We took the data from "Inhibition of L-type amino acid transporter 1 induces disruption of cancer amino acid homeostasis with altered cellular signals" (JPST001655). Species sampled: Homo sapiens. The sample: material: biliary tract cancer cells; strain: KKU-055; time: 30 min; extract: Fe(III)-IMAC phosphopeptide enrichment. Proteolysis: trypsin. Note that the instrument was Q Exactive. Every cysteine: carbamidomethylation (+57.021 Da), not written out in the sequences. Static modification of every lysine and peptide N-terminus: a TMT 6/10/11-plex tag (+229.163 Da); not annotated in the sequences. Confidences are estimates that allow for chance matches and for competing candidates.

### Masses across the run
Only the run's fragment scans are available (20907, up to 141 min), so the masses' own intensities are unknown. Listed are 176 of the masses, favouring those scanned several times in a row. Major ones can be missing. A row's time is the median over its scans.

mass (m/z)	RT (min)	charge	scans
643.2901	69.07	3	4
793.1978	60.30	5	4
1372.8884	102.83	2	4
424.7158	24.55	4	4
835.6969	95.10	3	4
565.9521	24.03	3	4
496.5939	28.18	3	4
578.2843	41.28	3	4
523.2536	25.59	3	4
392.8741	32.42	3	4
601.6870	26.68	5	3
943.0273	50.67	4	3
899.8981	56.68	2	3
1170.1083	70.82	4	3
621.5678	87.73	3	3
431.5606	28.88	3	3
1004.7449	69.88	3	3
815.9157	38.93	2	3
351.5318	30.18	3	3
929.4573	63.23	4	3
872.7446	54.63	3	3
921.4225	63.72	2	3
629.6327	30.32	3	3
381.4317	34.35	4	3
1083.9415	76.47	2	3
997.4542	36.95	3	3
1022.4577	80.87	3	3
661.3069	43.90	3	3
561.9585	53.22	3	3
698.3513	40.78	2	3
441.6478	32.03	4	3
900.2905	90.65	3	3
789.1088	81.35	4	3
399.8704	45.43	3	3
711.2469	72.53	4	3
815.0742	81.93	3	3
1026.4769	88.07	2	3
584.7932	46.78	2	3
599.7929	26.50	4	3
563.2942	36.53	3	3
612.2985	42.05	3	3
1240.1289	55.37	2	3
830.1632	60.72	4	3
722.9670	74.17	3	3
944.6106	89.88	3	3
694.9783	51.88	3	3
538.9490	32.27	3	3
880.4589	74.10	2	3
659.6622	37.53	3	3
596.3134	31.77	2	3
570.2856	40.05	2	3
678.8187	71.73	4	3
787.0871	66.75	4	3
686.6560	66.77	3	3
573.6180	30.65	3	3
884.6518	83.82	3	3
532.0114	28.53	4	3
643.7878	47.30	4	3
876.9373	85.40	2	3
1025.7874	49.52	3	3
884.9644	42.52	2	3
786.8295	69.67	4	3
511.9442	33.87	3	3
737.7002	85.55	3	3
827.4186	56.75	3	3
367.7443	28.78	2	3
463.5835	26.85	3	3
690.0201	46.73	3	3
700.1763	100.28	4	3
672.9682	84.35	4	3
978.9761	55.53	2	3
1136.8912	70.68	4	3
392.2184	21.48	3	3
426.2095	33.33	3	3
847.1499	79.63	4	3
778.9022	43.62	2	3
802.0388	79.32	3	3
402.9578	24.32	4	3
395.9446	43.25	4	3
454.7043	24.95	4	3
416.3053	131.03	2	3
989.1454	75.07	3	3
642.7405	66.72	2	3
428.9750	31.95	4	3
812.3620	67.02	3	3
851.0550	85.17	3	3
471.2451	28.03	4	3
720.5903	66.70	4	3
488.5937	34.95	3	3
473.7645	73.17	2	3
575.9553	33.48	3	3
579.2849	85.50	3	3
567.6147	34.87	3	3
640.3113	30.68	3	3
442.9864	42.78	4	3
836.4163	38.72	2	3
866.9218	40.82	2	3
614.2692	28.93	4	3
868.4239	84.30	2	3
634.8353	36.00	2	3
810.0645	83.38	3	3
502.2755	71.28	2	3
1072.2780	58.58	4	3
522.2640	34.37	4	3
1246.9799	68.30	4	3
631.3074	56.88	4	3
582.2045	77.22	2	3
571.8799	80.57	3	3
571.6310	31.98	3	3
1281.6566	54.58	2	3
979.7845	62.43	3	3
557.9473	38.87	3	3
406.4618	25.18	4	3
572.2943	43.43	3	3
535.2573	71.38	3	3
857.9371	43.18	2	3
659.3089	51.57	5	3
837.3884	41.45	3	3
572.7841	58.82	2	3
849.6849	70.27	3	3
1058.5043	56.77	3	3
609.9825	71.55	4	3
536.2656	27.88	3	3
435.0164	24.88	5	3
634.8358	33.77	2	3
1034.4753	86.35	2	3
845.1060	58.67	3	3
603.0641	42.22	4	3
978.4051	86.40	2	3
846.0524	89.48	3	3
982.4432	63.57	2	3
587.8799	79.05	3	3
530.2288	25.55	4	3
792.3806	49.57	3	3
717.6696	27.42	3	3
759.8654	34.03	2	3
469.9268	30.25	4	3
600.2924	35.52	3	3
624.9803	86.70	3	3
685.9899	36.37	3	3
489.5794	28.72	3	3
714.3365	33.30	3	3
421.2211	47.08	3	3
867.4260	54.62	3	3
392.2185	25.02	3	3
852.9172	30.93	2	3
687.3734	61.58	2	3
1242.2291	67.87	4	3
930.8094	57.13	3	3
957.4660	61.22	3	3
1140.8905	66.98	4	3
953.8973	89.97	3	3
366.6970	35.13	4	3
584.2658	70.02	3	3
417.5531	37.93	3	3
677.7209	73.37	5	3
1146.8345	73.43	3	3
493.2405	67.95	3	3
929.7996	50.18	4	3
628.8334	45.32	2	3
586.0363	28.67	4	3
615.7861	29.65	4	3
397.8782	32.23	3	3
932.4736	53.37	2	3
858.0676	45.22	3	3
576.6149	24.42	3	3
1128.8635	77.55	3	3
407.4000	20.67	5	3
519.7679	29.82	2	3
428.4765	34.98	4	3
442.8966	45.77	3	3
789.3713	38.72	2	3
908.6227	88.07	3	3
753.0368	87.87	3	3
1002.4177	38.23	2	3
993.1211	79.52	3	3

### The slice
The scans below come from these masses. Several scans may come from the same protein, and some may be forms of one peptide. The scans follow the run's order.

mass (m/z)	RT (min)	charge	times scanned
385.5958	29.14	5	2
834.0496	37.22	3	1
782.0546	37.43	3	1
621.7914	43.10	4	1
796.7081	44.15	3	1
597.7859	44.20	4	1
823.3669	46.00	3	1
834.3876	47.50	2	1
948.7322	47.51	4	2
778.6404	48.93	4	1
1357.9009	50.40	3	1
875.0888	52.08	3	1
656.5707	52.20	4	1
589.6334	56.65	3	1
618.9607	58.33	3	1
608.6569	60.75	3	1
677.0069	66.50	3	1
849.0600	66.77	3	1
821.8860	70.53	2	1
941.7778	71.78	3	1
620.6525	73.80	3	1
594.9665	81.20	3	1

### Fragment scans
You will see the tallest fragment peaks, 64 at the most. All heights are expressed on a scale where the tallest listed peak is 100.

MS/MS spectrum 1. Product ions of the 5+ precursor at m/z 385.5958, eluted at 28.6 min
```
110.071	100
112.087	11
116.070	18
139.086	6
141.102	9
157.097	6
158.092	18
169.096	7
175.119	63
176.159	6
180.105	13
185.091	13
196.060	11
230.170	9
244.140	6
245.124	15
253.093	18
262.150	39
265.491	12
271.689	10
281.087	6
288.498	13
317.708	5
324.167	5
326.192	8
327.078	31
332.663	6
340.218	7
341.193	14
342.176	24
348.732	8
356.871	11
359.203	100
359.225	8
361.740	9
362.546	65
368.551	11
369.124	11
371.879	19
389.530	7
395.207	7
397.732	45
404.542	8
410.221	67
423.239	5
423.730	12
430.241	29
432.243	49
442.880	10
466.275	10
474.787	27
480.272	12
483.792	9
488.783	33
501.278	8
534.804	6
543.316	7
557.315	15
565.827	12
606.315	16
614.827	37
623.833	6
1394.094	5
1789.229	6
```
Interpretation: RRHDS[Phospho]LHDPAAPSR (0.99)
Peak annotations: 175.119 = y(1); 262.150 = y(2); 359.203 = y(3); 180.105 = y(3)²⁺; 430.241 = y(4); 501.278 = y(5); 271.689 = b(2)²⁺; 340.218 = b(3)²⁺; 397.732 = b(4)²⁺; 265.491 = b(4)³⁺; 442.880 = b(8)³⁺; 158.092 = y(1)-NH3; 244.140 = y(2)-H2O; 245.124 = y(2)-NH3; 341.193 = y(3)-H2O; 342.176 = y(3)-NH3; 432.243 = b(5)-H3PO4²⁺; 488.783 = b(6)-H3PO4²⁺; 557.315 = b(7)-H3PO4²⁺; 614.827 = b(8)-H3PO4²⁺; 141.102 = int(PA-CO); 157.097 = int(PS-CO); 169.096 = int(PA); 185.091 = int(PS); 253.093 = int(HD); 281.087 = int(S[Phospho]L); 110.071 = imm(H); 112.087 = imm(R-NH3); 230.170 = tag ion

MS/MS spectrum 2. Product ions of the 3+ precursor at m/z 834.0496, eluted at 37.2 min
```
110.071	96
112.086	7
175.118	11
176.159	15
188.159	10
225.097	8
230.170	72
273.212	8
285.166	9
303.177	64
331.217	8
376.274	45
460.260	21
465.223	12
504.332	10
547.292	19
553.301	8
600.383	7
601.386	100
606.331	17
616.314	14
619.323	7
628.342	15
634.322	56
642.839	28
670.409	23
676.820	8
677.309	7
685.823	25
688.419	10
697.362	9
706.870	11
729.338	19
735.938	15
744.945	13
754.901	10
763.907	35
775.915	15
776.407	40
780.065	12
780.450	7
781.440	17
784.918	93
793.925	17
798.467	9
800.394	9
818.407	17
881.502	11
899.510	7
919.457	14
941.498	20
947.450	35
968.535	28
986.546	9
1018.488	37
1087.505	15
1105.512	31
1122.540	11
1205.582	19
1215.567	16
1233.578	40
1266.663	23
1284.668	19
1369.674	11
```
Interpretation: TESSPSEASQHSM[Oxidation]QS[Phospho]PQK (0.95)
Peak annotations: 376.274 = y(1); 504.332 = y(2); 601.386 = y(3); 331.217 = b(1); 460.260 = b(2); 547.292 = b(3); 634.322 = b(4); 818.407 = b(6); 947.450 = b(7); 1018.488 = b(8); 1105.512 = b(9); 1233.578 = b(10); 685.823 = b(11)²⁺; 729.338 = b(12)²⁺; 670.409 = y(4)-H3PO4; 798.467 = y(5)-H3PO4; 616.314 = b(4)-H2O; 800.394 = b(6)-H2O; 1087.505 = b(9)-H2O; 1215.567 = b(10)-H2O; 676.820 = b(11)-H2O²⁺; 677.309 = b(11)-NH3²⁺; 606.331 = a(4); 919.457 = a(7); 1205.582 = a(10); 225.097 = int(HS); 110.071 = imm(H); 230.170 = tag ion

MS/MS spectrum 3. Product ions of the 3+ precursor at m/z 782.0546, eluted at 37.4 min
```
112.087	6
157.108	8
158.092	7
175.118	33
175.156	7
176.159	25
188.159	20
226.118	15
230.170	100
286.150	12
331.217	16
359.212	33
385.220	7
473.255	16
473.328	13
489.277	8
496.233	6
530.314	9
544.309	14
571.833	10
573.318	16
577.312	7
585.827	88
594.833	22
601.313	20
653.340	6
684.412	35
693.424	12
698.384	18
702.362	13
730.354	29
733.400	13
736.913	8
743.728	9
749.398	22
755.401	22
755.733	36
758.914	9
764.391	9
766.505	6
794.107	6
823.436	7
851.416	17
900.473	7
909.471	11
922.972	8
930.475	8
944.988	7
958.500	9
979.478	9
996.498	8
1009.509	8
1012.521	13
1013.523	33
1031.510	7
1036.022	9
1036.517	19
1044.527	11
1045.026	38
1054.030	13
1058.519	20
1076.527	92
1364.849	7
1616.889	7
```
Interpretation: ENQEKT[Phospho]PQSSTSSVQR (0.99)
Peak annotations: 175.118 = y(1); 489.277 = y(4); 764.391 = y(7); 851.416 = y(8); 979.478 = y(9); 1076.527 = y(10); 359.212 = b(1); 473.255 = b(2); 601.313 = b(3); 730.354 = b(4); 544.309 = b(5)²⁺; 157.108 = y(1)-H2O; 158.092 = y(1)-NH3; 286.150 = y(2)-NH3; 385.220 = y(3)-NH3; 1058.519 = y(10)-H2O; 758.914 = y(12)-H3PO4²⁺; 823.436 = y(13)-H3PO4²⁺; 585.827 = b(6)-H3PO4²⁺; 698.384 = b(8)-H3PO4²⁺; 922.972 = b(13)-H3PO4²⁺; 331.217 = a(1); 573.318 = a(3); 702.362 = a(4); 749.398 = precursor-H3PO4³⁺; 226.118 = int(PQ); 112.087 = imm(R-NH3); 230.170 = tag ion

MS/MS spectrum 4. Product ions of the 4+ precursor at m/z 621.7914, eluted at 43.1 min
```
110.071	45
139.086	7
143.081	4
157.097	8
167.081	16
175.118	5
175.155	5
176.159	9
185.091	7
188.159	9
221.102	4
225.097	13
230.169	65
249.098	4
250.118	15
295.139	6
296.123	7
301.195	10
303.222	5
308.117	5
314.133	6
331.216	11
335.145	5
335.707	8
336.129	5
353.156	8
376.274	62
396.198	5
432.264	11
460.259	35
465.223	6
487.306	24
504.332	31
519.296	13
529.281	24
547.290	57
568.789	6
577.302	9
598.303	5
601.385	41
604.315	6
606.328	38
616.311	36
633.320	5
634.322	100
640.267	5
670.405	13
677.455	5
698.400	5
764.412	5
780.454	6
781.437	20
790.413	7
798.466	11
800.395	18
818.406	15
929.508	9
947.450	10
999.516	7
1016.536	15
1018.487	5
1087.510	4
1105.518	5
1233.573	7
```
Compared with scan 2, this peptide measures about 15.99 Da lighter. The peaks in common include scan 2's b(6), b(7), b(8), b(9), b(10), y(1), y(2) and y(3).
Interpretation: TESSPSEASQHSMQS[Phospho]PQK (0.99)
Peak annotations: 376.274 = y(1); 504.332 = y(2); 601.385 = y(3); 301.195 = y(3)²⁺; 331.216 = b(1); 460.259 = b(2); 547.290 = b(3); 634.322 = b(4); 818.406 = b(6); 947.450 = b(7); 1018.487 = b(8); 1105.518 = b(9); 1233.573 = b(10); 487.306 = y(2)-NH3; 670.405 = y(4)-H3PO4; 335.707 = y(4)-H3PO4²⁺; 798.466 = y(5)-H3PO4; 929.508 = y(6)-H3PO4; 1016.536 = y(7)-H3PO4; 577.302 = y(8)-H3PO4²⁺; 529.281 = b(3)-H2O; 616.311 = b(4)-H2O; 800.395 = b(6)-H2O; 1087.510 = b(9)-H2O; 303.222 = a(1); 432.264 = a(2); 519.296 = a(3); 606.328 = a(4); 790.413 = a(6); 157.097 = int(SP-CO); 167.081 = int(SP-H2O); 185.091 = int(SP); 225.097 = int(HS); 296.123 = int(PSE-H2O); 314.133 = int(PSE); 335.145 = int(SQH-H2O); 353.156 = int(SQH); 110.071 = imm(H); 230.169 = tag ion

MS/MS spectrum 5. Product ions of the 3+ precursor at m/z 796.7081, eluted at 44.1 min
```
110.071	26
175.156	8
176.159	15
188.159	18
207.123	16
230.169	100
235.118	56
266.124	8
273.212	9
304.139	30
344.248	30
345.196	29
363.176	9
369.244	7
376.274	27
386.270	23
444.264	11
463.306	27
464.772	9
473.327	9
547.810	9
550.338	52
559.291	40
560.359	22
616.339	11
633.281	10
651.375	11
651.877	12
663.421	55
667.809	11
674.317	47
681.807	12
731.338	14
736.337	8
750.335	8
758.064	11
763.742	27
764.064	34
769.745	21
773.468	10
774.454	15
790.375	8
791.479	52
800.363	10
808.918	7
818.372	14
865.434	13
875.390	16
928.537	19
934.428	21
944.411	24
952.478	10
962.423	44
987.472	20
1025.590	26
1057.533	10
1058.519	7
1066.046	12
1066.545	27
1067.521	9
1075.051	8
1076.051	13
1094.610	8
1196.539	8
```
Interpretation: DVDDGSGSPHS[Phospho]PHQLSSK (0.90)
Peak annotations: 376.274 = y(1); 463.306 = y(2); 550.338 = y(3); 663.421 = y(4); 791.479 = y(5); 928.537 = y(6); 464.772 = y(6)²⁺; 1025.590 = y(7); 345.196 = b(1); 444.264 = b(2); 559.291 = b(3); 674.317 = b(4); 731.338 = b(5); 818.372 = b(6); 875.390 = b(7); 962.423 = b(8); 1196.539 = b(10); 773.468 = y(5)-H2O; 774.454 = y(5)-NH3; 1094.610 = y(8)-H3PO4; 547.810 = y(8)-H3PO4²⁺; 616.339 = y(9)-H3PO4²⁺; 808.918 = y(14)-H3PO4²⁺; 800.363 = b(6)-H2O; 944.411 = b(8)-H2O; 633.281 = b(11)-H3PO4²⁺; 681.807 = b(12)-H3PO4²⁺; 750.335 = b(13)-H3PO4²⁺; 790.375 = a(6); 934.428 = a(8); 207.123 = int(PH-CO); 235.118 = int(PH); 266.124 = int(HQ); 363.176 = int(PHQ); 110.071 = imm(H); 230.169 = tag ion

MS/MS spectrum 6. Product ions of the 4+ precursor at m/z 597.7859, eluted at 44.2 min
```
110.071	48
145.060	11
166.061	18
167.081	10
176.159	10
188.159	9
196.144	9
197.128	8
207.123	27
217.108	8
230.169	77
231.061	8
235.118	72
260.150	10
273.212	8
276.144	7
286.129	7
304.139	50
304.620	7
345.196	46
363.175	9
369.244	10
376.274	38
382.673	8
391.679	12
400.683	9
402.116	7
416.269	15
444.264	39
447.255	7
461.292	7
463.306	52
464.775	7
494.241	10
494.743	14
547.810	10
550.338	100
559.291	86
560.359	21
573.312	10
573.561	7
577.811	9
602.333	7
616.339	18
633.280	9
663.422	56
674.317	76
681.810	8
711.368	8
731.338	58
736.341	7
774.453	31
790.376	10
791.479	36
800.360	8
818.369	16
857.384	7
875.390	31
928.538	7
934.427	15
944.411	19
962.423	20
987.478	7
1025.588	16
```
The same neutral mass as scan 5, in a different charge state and at about the same time. Shared peaks include scan 5's y(1), y(2), y(3), y(4), y(5), y(6), y(6)²⁺ and y(7).
Interpretation: DVDDGSGSPHS[Phospho]PHQLSSK (0.99)
Peak annotations: 376.274 = y(1); 463.306 = y(2); 550.338 = y(3); 663.422 = y(4); 791.479 = y(5); 928.538 = y(6); 464.775 = y(6)²⁺; 1025.588 = y(7); 345.196 = b(1); 444.264 = b(2); 559.291 = b(3); 674.317 = b(4); 731.338 = b(5); 818.369 = b(6); 875.390 = b(7); 962.423 = b(8); 774.453 = y(5)-NH3; 547.810 = y(8)-H3PO4²⁺; 616.339 = y(9)-H3PO4²⁺; 800.360 = b(6)-H2O; 857.384 = b(7)-H2O; 944.411 = b(8)-H2O; 633.280 = b(11)-H3PO4²⁺; 681.810 = b(12)-H3PO4²⁺; 416.269 = a(2); 790.376 = a(6); 934.427 = a(8); 145.060 = int(GS); 207.123 = int(PH-CO); 231.061 = int(DD); 235.118 = int(PH); 363.175 = int(PHQ); 402.116 = int(PHS[Phospho]); 110.071 = imm(H); 230.169 = tag ion

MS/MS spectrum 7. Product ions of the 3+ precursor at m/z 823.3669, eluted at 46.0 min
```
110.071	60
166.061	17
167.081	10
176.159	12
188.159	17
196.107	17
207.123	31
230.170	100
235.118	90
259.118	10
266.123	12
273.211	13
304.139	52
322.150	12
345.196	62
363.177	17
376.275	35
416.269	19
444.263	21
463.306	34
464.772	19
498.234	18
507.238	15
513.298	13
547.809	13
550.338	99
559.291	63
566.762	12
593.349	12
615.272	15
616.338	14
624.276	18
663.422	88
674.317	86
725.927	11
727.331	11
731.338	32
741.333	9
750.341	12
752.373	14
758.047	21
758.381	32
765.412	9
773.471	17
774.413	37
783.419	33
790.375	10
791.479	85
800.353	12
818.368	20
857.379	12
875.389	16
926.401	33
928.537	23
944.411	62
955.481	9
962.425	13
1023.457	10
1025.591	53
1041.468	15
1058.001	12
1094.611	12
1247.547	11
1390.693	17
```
Compared with scan 6, the neutral mass is about 79.96 Da heavier. Recurring here: scan 6's y(1), y(2), y(3), y(4), y(5), y(6), y(6)²⁺ and y(7).
Interpretation: DVDDGSGS[Phospho]PHS[Phospho]PHQLSSK (0.99)
Peak annotations: 376.275 = y(1); 463.306 = y(2); 550.338 = y(3); 663.422 = y(4); 791.479 = y(5); 928.537 = y(6); 464.772 = y(6)²⁺; 1025.591 = y(7); 513.298 = y(7)²⁺; 345.196 = b(1); 444.263 = b(2); 559.291 = b(3); 674.317 = b(4); 731.338 = b(5); 818.368 = b(6); 875.389 = b(7); 773.471 = y(5)-H2O; 1094.611 = y(8)-H3PO4; 547.809 = y(8)-H3PO4²⁺; 616.338 = y(9)-H3PO4²⁺; 800.353 = b(6)-H2O; 857.379 = b(7)-H2O; 944.411 = b(8)-H3PO4; 1041.468 = b(9)-H3PO4; 416.269 = a(2); 790.375 = a(6); 207.123 = int(PH-CO); 235.118 = int(PH); 266.123 = int(HQ); 363.177 = int(PHQ); 110.071 = imm(H); 230.170 = tag ion

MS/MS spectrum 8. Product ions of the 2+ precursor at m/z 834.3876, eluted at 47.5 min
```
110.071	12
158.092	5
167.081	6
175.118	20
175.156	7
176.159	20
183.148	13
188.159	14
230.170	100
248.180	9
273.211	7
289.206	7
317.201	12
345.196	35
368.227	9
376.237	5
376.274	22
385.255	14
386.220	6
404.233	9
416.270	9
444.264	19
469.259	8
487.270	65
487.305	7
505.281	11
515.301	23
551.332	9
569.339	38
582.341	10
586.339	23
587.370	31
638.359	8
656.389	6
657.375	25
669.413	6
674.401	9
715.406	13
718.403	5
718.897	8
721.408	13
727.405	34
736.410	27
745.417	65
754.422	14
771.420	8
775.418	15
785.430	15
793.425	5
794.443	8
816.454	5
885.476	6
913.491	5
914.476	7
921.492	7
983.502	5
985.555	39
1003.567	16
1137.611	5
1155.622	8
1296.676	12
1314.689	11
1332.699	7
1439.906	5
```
Interpretation: SST[Phospho]PLHS[Phospho]PSPIR (0.80); or SST[Phospho]PLHSPS[Phospho]PIR (0.15)
The site of the modification is ambiguous.
Peak annotations (first sequence): 175.118 = y(1); 385.255 = y(3); 569.339 = y(5); 317.201 = b(1); 404.233 = b(2); 158.092 = y(1)-NH3; 368.227 = y(3)-NH3; 551.332 = y(5)-H2O; 638.359 = y(6)-H3PO4; 775.418 = y(7)-H3PO4; 985.555 = y(9)-H3PO4; 386.220 = b(2)-H2O; 487.270 = b(3)-H3PO4; 289.206 = a(1); 376.237 = a(2); 110.071 = imm(H); 230.170 = tag ion

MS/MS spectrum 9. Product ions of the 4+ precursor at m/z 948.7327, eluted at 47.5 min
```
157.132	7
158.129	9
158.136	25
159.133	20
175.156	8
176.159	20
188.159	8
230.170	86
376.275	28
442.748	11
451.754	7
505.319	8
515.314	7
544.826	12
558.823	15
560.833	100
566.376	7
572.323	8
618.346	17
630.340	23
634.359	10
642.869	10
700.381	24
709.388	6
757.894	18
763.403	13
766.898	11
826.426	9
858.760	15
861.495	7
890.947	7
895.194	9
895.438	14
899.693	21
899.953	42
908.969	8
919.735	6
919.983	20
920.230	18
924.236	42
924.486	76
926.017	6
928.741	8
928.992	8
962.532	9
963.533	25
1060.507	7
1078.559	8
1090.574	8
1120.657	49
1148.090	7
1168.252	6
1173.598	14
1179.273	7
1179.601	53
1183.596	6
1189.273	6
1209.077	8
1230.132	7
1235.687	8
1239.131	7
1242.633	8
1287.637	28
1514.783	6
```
Interpretation: none found

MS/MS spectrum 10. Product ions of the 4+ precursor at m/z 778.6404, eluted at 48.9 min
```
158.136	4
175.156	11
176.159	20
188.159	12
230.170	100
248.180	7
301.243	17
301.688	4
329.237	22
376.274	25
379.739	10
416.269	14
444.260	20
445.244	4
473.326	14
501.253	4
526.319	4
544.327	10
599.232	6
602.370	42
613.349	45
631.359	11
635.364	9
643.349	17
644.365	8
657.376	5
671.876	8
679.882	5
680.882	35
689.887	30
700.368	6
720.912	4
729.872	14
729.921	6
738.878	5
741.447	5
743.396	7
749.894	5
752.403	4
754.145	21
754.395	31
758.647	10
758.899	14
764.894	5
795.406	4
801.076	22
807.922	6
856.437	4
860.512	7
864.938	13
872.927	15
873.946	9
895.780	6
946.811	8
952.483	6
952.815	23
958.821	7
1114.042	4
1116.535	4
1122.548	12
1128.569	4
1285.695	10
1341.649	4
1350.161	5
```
Interpretation: VSQSPS[Phospho]KDSEENPATEERPEK (0.55); or VSQS[Phospho]PSKDSEENPATEERPEK (0.35)
The site of the modification is ambiguous.
Peak annotations (first sequence): 376.274 = y(1); 602.370 = y(3); 301.688 = y(3)²⁺; 379.739 = y(4)²⁺; 444.260 = y(5)²⁺; 1285.695 = y(9); 643.349 = y(9)²⁺; 700.368 = y(10)²⁺; 764.894 = y(11)²⁺; 872.927 = y(13)²⁺; 329.237 = b(1); 416.269 = b(2); 544.327 = b(3); 631.359 = b(4); 741.447 = y(4)-NH3; 526.319 = b(3)-H2O; 613.349 = b(4)-H2O; 635.364 = b(8)-H3PO4²⁺; 743.396 = b(10)-H3PO4²⁺; 807.922 = b(11)-H3PO4²⁺; 864.938 = b(12)-H3PO4²⁺; 301.243 = a(1); 754.145 = precursor-H3PO4⁴⁺; 230.170 = tag ion; 754.395 = precursor-H3PO4⁴⁺ M+1

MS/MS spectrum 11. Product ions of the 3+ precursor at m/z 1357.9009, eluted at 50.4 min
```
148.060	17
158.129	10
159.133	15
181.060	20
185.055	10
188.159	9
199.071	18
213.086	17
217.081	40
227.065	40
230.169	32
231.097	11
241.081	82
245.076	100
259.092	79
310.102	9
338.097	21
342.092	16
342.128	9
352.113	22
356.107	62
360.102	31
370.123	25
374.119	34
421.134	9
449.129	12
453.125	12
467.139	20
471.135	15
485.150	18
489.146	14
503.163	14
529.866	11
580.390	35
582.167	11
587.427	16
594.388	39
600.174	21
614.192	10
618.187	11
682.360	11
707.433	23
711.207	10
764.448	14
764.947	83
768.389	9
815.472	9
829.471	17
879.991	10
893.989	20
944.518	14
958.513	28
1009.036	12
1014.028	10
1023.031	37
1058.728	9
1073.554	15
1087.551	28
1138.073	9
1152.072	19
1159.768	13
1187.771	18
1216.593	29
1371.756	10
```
Interpretation: KKNEPEDEEEEEEEEDEDEEEEDEDEE (0.99)
Peak annotations: 148.060 = y(1); 587.427 = b(1); 1058.728 = b(3); 529.866 = b(3)²⁺; 1187.771 = b(4); 594.388 = b(4)²⁺; 707.433 = b(6)²⁺; 764.947 = b(7)²⁺; 829.471 = b(8)²⁺; 893.989 = b(9)²⁺; 958.513 = b(10)²⁺; 1023.031 = b(11)²⁺; 1087.551 = b(12)²⁺; 1152.072 = b(13)²⁺; 1216.593 = b(14)²⁺; 259.092 = y(2)-H2O; 374.119 = y(3)-H2O; 503.163 = y(4)-H2O; 618.187 = y(5)-H2O; 1014.028 = b(11)-H2O²⁺; 1159.768 = a(4); 342.092 = int(DED-H2O); 342.128 = int(PED); 360.102 = int(DED); 489.146 = int(EDED); 230.169 = tag ion

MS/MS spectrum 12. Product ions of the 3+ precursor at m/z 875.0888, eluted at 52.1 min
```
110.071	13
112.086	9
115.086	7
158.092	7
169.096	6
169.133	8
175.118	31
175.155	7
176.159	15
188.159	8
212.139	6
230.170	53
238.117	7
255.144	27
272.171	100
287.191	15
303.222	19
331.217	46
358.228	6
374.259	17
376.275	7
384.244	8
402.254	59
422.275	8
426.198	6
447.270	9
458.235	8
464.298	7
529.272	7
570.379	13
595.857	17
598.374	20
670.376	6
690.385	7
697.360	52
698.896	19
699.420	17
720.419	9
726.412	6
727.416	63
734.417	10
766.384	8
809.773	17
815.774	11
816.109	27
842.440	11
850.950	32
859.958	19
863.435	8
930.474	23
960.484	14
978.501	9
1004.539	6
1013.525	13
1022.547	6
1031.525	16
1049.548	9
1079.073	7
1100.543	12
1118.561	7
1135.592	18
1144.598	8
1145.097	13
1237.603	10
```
Interpretation: TAPVEPPLRHS[Phospho]APPS[Phospho]PAAGEPR (0.99)
Peak annotations: 175.118 = y(1); 272.171 = y(2); 458.235 = y(4); 529.272 = y(5); 697.360 = y(7); 331.217 = b(1); 402.254 = b(2); 598.374 = b(4); 727.416 = b(5); 595.857 = b(9)²⁺; 158.092 = y(1)-NH3; 255.144 = y(2)-NH3; 766.384 = y(8)-H3PO4; 863.435 = y(9)-H3PO4; 960.484 = y(10)-H3PO4; 1031.525 = y(11)-H3PO4; 384.244 = b(2)-H2O; 698.896 = b(11)-H3PO4²⁺; 734.417 = b(12)-H3PO4²⁺; 303.222 = a(1); 374.259 = a(2); 570.379 = a(4); 699.420 = a(5); 169.096 = int(AP); 426.198 = int(PAAGE); 464.298 = int(PPLR); 110.071 = imm(H); 112.086 = imm(R-NH3); 230.170 = tag ion

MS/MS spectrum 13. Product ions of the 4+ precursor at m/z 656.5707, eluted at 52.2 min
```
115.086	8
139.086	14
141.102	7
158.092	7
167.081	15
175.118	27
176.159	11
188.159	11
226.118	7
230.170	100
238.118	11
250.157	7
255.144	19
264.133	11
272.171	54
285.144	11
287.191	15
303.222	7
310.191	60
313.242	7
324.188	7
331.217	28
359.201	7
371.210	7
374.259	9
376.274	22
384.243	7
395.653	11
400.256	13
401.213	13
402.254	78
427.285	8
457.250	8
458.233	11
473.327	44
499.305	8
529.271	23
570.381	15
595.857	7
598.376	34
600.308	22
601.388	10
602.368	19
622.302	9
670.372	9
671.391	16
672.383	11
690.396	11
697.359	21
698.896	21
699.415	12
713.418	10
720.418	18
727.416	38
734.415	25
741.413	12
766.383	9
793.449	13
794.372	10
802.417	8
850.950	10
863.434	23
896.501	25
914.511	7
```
Same neutral mass as scan 12, at another charge and at about the same time. Shared peaks include that scan's b(4), b(5), b(9)²⁺, y(1), y(2), y(4), y(5) and y(7).
Interpretation: TAPVEPPLRHS[Phospho]APPS[Phospho]PAAGEPR (0.99)
Peak annotations: 175.118 = y(1); 272.171 = y(2); 401.213 = y(3); 458.233 = y(4); 529.271 = y(5); 600.308 = y(6); 697.359 = y(7); 331.217 = b(1); 402.254 = b(2); 499.305 = b(3); 598.376 = b(4); 727.416 = b(5); 595.857 = b(9)²⁺; 158.092 = y(1)-NH3; 255.144 = y(2)-NH3; 766.383 = y(8)-H3PO4; 863.434 = y(9)-H3PO4; 384.243 = b(2)-H2O; 698.896 = b(11)-H3PO4²⁺; 734.415 = b(12)-H3PO4²⁺; 303.222 = a(1); 374.259 = a(2); 570.381 = a(4); 230.170 = tag ion

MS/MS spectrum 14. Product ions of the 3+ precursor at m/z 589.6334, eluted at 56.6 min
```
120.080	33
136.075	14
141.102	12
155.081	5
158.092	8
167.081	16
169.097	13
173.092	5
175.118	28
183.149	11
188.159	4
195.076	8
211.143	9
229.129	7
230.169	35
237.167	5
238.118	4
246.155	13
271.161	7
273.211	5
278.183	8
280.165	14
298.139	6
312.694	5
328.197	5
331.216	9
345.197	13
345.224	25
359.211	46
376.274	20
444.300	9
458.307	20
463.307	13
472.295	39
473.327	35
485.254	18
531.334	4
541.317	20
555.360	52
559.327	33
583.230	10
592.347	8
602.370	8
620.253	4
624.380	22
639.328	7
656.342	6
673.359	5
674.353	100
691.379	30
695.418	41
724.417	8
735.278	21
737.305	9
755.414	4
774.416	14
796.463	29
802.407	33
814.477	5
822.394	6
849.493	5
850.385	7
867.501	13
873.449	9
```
Interpretation: ELSDQATAS[Phospho]PIVAR (0.99)
Peak annotations: 175.118 = y(1); 246.155 = y(2); 345.224 = y(3); 458.307 = y(4); 555.360 = y(5); 278.183 = y(5)²⁺; 359.211 = b(1); 472.295 = b(2); 559.327 = b(3); 674.353 = b(4); 802.407 = b(5); 873.449 = b(6); 158.092 = y(1)-NH3; 229.129 = y(2)-NH3; 328.197 = y(3)-NH3; 624.380 = y(6)-H3PO4; 312.694 = y(6)-H3PO4²⁺; 695.418 = y(7)-H3PO4; 796.463 = y(8)-H3PO4; 867.501 = y(9)-H3PO4; 541.317 = b(3)-H2O; 656.342 = b(4)-H2O; 331.216 = a(1); 444.300 = a(2); 531.334 = a(3); 774.416 = a(5); 155.081 = int(AT-H2O); 173.092 = int(AT); 183.149 = int(PI-CO); 211.143 = int(PI); 230.169 = tag ion

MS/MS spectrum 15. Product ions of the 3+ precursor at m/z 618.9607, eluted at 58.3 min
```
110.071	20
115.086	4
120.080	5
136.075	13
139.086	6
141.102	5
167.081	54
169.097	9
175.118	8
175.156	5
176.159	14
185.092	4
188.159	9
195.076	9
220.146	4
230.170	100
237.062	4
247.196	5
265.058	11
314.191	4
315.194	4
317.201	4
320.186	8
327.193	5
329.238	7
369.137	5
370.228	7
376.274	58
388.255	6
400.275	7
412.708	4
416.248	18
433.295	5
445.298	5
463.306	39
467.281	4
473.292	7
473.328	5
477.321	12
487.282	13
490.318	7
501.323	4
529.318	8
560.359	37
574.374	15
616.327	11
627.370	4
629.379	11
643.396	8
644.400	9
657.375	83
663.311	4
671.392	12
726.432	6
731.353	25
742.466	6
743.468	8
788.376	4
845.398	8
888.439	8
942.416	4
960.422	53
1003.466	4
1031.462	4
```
Interpretation: WAEDGGDAPS[Phospho]PSK (0.99)
Peak annotations: 376.274 = y(1); 463.306 = y(2); 560.359 = y(3); 412.708 = y(5)²⁺; 416.248 = b(1); 487.282 = b(2); 616.327 = b(3); 731.353 = b(4); 788.376 = b(5); 845.398 = b(6); 960.422 = b(7); 1031.462 = b(8); 445.298 = y(2)-H2O; 629.379 = y(4)-H3PO4; 315.194 = y(4)-H3PO4²⁺; 726.432 = y(5)-H3PO4; 942.416 = b(7)-H2O; 388.255 = a(1); 1003.466 = a(8); 230.170 = tag ion

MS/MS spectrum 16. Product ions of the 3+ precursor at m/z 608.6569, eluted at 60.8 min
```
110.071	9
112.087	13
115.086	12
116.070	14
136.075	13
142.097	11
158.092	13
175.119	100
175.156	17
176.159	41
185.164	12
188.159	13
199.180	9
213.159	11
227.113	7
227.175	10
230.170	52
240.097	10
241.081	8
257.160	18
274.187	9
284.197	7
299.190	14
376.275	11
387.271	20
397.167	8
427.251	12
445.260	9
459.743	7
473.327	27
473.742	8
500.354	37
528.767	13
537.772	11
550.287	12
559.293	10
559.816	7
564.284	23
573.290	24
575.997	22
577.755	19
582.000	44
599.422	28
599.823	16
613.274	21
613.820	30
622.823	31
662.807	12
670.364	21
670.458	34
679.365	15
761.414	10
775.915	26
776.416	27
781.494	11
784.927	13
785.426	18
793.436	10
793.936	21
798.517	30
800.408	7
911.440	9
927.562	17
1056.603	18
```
Interpretation: S[Phospho]QSREEQAVLLVR (0.70); or SQS[Phospho]REEQAVLLVR (0.25)
The site of the modification is ambiguous.
Peak annotations (first sequence): 175.119 = y(1); 274.187 = y(2); 387.271 = y(3); 500.354 = y(4); 599.422 = y(5); 670.458 = y(6); 798.517 = y(7); 927.562 = y(8); 1056.603 = y(9); 397.167 = b(1); 577.755 = b(7)²⁺; 613.274 = b(8)²⁺; 662.807 = b(9)²⁺; 158.092 = y(1)-NH3; 257.160 = y(2)-NH3; 781.494 = y(7)-NH3; 427.251 = b(2)-H3PO4; 528.767 = b(7)-H3PO4²⁺; 564.284 = b(8)-H3PO4²⁺; 613.820 = b(9)-H3PO4²⁺; 670.364 = b(10)-H3PO4²⁺; 575.997 = precursor-H3PO4³⁺; 185.164 = int(VL-CO); 199.180 = int(LL-CO); 213.159 = int(VL); 227.175 = int(LL); 284.197 = int(AVL); 112.087 = imm(R-NH3); 230.170 = tag ion

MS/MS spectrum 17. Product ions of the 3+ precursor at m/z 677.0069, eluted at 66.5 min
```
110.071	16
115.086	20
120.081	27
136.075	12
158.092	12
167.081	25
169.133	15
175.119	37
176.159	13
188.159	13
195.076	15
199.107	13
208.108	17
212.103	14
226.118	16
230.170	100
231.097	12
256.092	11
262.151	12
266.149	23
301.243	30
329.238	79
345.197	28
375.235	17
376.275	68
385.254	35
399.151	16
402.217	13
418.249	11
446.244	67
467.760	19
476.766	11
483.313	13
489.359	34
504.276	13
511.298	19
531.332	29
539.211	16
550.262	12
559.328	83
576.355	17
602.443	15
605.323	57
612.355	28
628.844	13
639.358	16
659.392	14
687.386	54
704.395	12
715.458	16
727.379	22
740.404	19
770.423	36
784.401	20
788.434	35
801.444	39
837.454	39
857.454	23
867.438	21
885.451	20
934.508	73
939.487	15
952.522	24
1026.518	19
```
Interpretation: DTLQTVSSS[Phospho]PVTEISR (0.50); or DTLQTVS[Phospho]SSPVTEISR (0.35); or DTLQTVSS[Phospho]SPVTEISR (0.10)
The site of the modification is ambiguous.
Peak annotations (first sequence): 175.119 = y(1); 262.151 = y(2); 375.235 = y(3); 504.276 = y(4); 605.323 = y(5); 704.395 = y(6); 801.444 = y(7); 345.197 = b(1); 446.244 = b(2); 559.328 = b(3); 687.386 = b(4); 788.434 = b(5); 158.092 = y(1)-NH3; 770.423 = b(5)-H2O; 418.249 = a(2); 531.332 = a(3); 659.392 = a(4); 230.170 = tag ion

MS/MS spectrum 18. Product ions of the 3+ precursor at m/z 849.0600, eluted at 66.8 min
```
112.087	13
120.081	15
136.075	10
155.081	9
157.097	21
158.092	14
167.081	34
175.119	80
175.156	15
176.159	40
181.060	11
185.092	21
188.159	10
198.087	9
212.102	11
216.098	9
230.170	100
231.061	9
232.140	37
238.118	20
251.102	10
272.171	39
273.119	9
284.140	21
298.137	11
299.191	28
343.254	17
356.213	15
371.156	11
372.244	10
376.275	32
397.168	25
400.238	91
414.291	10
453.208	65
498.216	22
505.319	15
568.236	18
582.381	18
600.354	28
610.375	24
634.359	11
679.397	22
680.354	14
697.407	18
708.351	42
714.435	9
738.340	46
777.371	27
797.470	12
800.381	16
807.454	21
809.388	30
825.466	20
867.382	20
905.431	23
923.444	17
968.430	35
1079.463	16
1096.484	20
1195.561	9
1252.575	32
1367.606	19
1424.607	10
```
Interpretation: S[Phospho]TPLSQPSAN[Deamidated]GVQTEGLDYDR (0.90)
Peak annotations: 175.119 = y(1); 453.208 = y(3); 568.236 = y(4); 738.340 = y(6); 867.382 = y(7); 968.430 = y(8); 1096.484 = y(9); 1195.561 = y(10); 1252.575 = y(11); 1367.606 = y(12); 397.168 = b(1); 498.216 = b(2); 708.351 = b(4); 923.444 = b(6); 158.092 = y(1)-NH3; 273.119 = y(2)-NH3; 1079.463 = y(9)-NH3; 400.238 = b(2)-H3PO4; 610.375 = b(4)-H3PO4; 697.407 = b(5)-H3PO4; 777.371 = b(5)-H2O; 825.466 = b(6)-H3PO4; 905.431 = b(6)-H2O; 680.354 = a(4); 157.097 = int(GV); 167.081 = int(PS-H2O); 185.092 = int(PS); 198.087 = int(SQ-H2O); 216.098 = int(SQ); 371.156 = int(PSAN[Deamidated]); 112.087 = imm(R-NH3); 136.075 = imm(Y); 230.170 = tag ion

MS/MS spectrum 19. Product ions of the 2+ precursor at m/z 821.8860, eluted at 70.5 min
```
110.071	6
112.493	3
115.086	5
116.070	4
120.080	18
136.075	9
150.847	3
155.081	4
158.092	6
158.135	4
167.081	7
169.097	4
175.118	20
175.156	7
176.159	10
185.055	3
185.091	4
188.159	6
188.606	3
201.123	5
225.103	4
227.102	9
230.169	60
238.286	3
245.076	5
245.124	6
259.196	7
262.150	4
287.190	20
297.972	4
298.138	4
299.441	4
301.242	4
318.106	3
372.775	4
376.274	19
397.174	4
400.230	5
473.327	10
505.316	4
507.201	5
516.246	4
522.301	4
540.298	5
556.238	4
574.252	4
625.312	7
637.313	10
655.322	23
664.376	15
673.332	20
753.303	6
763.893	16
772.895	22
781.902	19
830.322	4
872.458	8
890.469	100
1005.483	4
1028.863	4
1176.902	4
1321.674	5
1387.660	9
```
Interpretation: GPSS[Phospho]DPEAAFLSR (0.75); or GPS[Phospho]SDPEAAFLSR (0.20)
The site of the modification is ambiguous.
Peak annotations (first sequence): 175.118 = y(1); 262.150 = y(2); 522.301 = y(4); 664.376 = y(6); 890.469 = y(8); 287.190 = b(1); 753.303 = b(5); 158.092 = y(1)-NH3; 245.124 = y(2)-NH3; 872.458 = y(8)-H2O; 540.298 = b(4)-H3PO4; 655.322 = b(5)-H3PO4; 259.196 = a(1); 772.895 = precursor-H3PO4²⁺; 167.081 = int(PS-H2O); 185.091 = int(PS); 201.123 = int(LS); 227.102 = int(PE); 298.138 = int(PEA); 516.246 = int(PEAAF); 120.080 = imm(F); 230.169 = tag ion

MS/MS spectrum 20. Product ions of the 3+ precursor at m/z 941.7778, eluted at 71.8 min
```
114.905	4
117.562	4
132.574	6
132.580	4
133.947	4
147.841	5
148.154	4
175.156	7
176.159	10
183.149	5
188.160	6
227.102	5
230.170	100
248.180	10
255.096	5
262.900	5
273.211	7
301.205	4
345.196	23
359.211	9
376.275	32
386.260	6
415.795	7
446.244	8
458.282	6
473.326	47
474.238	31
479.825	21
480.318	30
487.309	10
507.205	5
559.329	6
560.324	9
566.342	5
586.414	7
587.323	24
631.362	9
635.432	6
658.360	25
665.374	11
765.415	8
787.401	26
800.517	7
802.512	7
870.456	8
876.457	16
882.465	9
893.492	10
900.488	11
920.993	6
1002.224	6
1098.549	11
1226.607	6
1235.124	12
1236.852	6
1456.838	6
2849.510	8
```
Interpretation: DELAELS[Phospho]EAES[Phospho]EGDEKPK (0.99)
Peak annotations: 376.275 = y(1); 473.326 = y(2); 415.795 = y(3)²⁺; 480.318 = y(4)²⁺; 566.342 = y(6)²⁺; 345.196 = b(1); 474.238 = b(2); 587.323 = b(3); 658.360 = b(4); 787.401 = b(5); 900.488 = b(6); 665.374 = y(8)-H3PO4²⁺; 765.415 = y(10)-H3PO4²⁺; 1098.549 = b(8)-H3PO4; 446.244 = a(2); 559.329 = a(3); 487.309 = int(EK); 230.170 = tag ion

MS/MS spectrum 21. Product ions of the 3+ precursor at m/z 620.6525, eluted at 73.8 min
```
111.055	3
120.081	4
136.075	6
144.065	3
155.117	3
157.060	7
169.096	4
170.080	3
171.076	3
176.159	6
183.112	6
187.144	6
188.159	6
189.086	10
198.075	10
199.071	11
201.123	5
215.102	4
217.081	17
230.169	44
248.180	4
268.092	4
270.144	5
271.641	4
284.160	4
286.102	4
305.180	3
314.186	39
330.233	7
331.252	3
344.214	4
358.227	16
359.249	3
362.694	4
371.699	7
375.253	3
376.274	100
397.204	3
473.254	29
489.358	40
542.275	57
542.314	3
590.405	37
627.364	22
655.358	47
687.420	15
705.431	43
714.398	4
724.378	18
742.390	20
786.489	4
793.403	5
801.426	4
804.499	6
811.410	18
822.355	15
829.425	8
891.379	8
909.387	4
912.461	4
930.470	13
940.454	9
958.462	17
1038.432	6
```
Interpretation: QDS[Phospho]LSSEVDTLK (0.99)
Peak annotations: 376.274 = y(1); 489.358 = y(2); 590.405 = y(3); 705.431 = y(4); 804.499 = y(5); 358.227 = b(1); 473.254 = b(2); 359.249 = y(1)-NH3; 687.420 = y(4)-H2O; 344.214 = y(4)-H2O²⁺; 786.489 = y(5)-H2O; 542.275 = b(3)-H3PO4; 655.358 = b(4)-H3PO4; 742.390 = b(5)-H3PO4; 822.355 = b(5)-H2O; 829.425 = b(6)-H3PO4; 909.387 = b(6)-H2O; 958.462 = b(7)-H3PO4; 1038.432 = b(7)-H2O; 330.233 = a(1); 930.470 = precursor²⁺; 183.112 = int(LS-H2O); 189.086 = int(SE-CO); 199.071 = int(SE-H2O); 201.123 = int(LS); 215.102 = int(VD); 217.081 = int(SE); 230.169 = tag ion

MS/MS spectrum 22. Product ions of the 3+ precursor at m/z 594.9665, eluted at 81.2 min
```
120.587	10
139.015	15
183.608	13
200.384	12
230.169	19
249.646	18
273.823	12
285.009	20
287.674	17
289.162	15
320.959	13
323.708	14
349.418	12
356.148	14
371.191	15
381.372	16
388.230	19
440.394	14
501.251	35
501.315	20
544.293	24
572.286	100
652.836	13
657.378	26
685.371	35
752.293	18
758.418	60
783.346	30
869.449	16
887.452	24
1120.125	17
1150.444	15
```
Interpretation: SDS[Phospho]ALLEGAELVNR (0.70); or S[Phospho]DSALLEGAELVNR (0.25)
The site of the modification is ambiguous.
Peak annotations (first sequence): 289.162 = y(2); 388.230 = y(3); 501.315 = y(4); 758.418 = y(7); 887.452 = y(8); 783.346 = b(5); 869.449 = y(8)-H2O; 501.251 = b(3)-H3PO4; 572.286 = b(4)-H3PO4; 685.371 = b(5)-H3PO4; 371.191 = int(LEGA); 230.169 = tag ion

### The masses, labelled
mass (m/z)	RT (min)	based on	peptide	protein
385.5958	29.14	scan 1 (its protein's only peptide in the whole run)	RRHDS[Phospho]LHDPAAPSR	ANKS1A (rests on one peptide)
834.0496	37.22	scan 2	TESSPSEASQHSM[Oxidation]QS[Phospho]PQK	SCML2
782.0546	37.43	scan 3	ENQEKT[Phospho]PQSSTSSVQR	SCML2
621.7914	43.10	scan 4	TESSPSEASQHSMQS[Phospho]PQK	SCML2
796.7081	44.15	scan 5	DVDDGSGSPHS[Phospho]PHQLSSK	WNK1
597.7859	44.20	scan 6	DVDDGSGSPHS[Phospho]PHQLSSK	WNK1
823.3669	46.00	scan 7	DVDDGSGS[Phospho]PHS[Phospho]PHQLSSK	WNK1
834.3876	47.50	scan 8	SST[Phospho]PLHS[Phospho]PSPIR (site uncertain)	BAG3
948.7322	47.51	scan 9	not assigned	-
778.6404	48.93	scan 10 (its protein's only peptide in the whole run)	VSQSPS[Phospho]KDSEENPATEERPEK (site uncertain)	STX18 (rests on one peptide)
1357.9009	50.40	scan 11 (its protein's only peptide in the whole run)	KKNEPEDEEEEEEEEDEDEEEEDEDEE	HMGB2 (rests on one peptide)
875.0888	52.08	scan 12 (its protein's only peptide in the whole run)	TAPVEPPLRHS[Phospho]APPS[Phospho]PAAGEPR	PPP1R3F (rests on one peptide)
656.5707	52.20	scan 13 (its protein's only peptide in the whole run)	TAPVEPPLRHS[Phospho]APPS[Phospho]PAAGEPR	PPP1R3F (rests on one peptide)
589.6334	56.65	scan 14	ELSDQATAS[Phospho]PIVAR	WDR44
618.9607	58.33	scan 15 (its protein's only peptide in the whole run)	WAEDGGDAPS[Phospho]PSK	EGLN2 (rests on one peptide)
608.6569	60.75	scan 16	S[Phospho]QSREEQAVLLVR (site uncertain)	GAS2L1
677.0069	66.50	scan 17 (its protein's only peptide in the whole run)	DTLQTVSSS[Phospho]PVTEISR (site uncertain)	LRIF1 (rests on one peptide)
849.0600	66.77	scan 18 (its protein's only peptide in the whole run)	S[Phospho]TPLSQPSAN[Deamidated]GVQTEGLDYDR	ENAH (rests on one peptide)
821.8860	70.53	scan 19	GPSS[Phospho]DPEAAFLSR (site uncertain)	WNK1
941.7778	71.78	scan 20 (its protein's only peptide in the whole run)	DELAELS[Phospho]EAES[Phospho]EGDEKPK	CHD9 (rests on one peptide)
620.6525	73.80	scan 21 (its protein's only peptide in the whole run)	QDS[Phospho]LSSEVDTLK	GOLGA3 (rests on one peptide)
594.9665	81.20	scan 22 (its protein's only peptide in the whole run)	SDS[Phospho]ALLEGAELVNR (site uncertain)	HTT (rests on one peptide)

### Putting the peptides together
- Scans 2, 3 and 4: 2 peptides of Sex comb on midleg-like protein 2 (SCML2, Q9UQR0). These scans cover residues 15-30 and 253-270 of its 700 residues.
- Scans 5, 6, 7 and 19: 2 peptides of Serine/threonine-protein kinase WNK1 (WNK1, Q9H4A3). These scans cover residues 2009-2039 of its 2382 residues.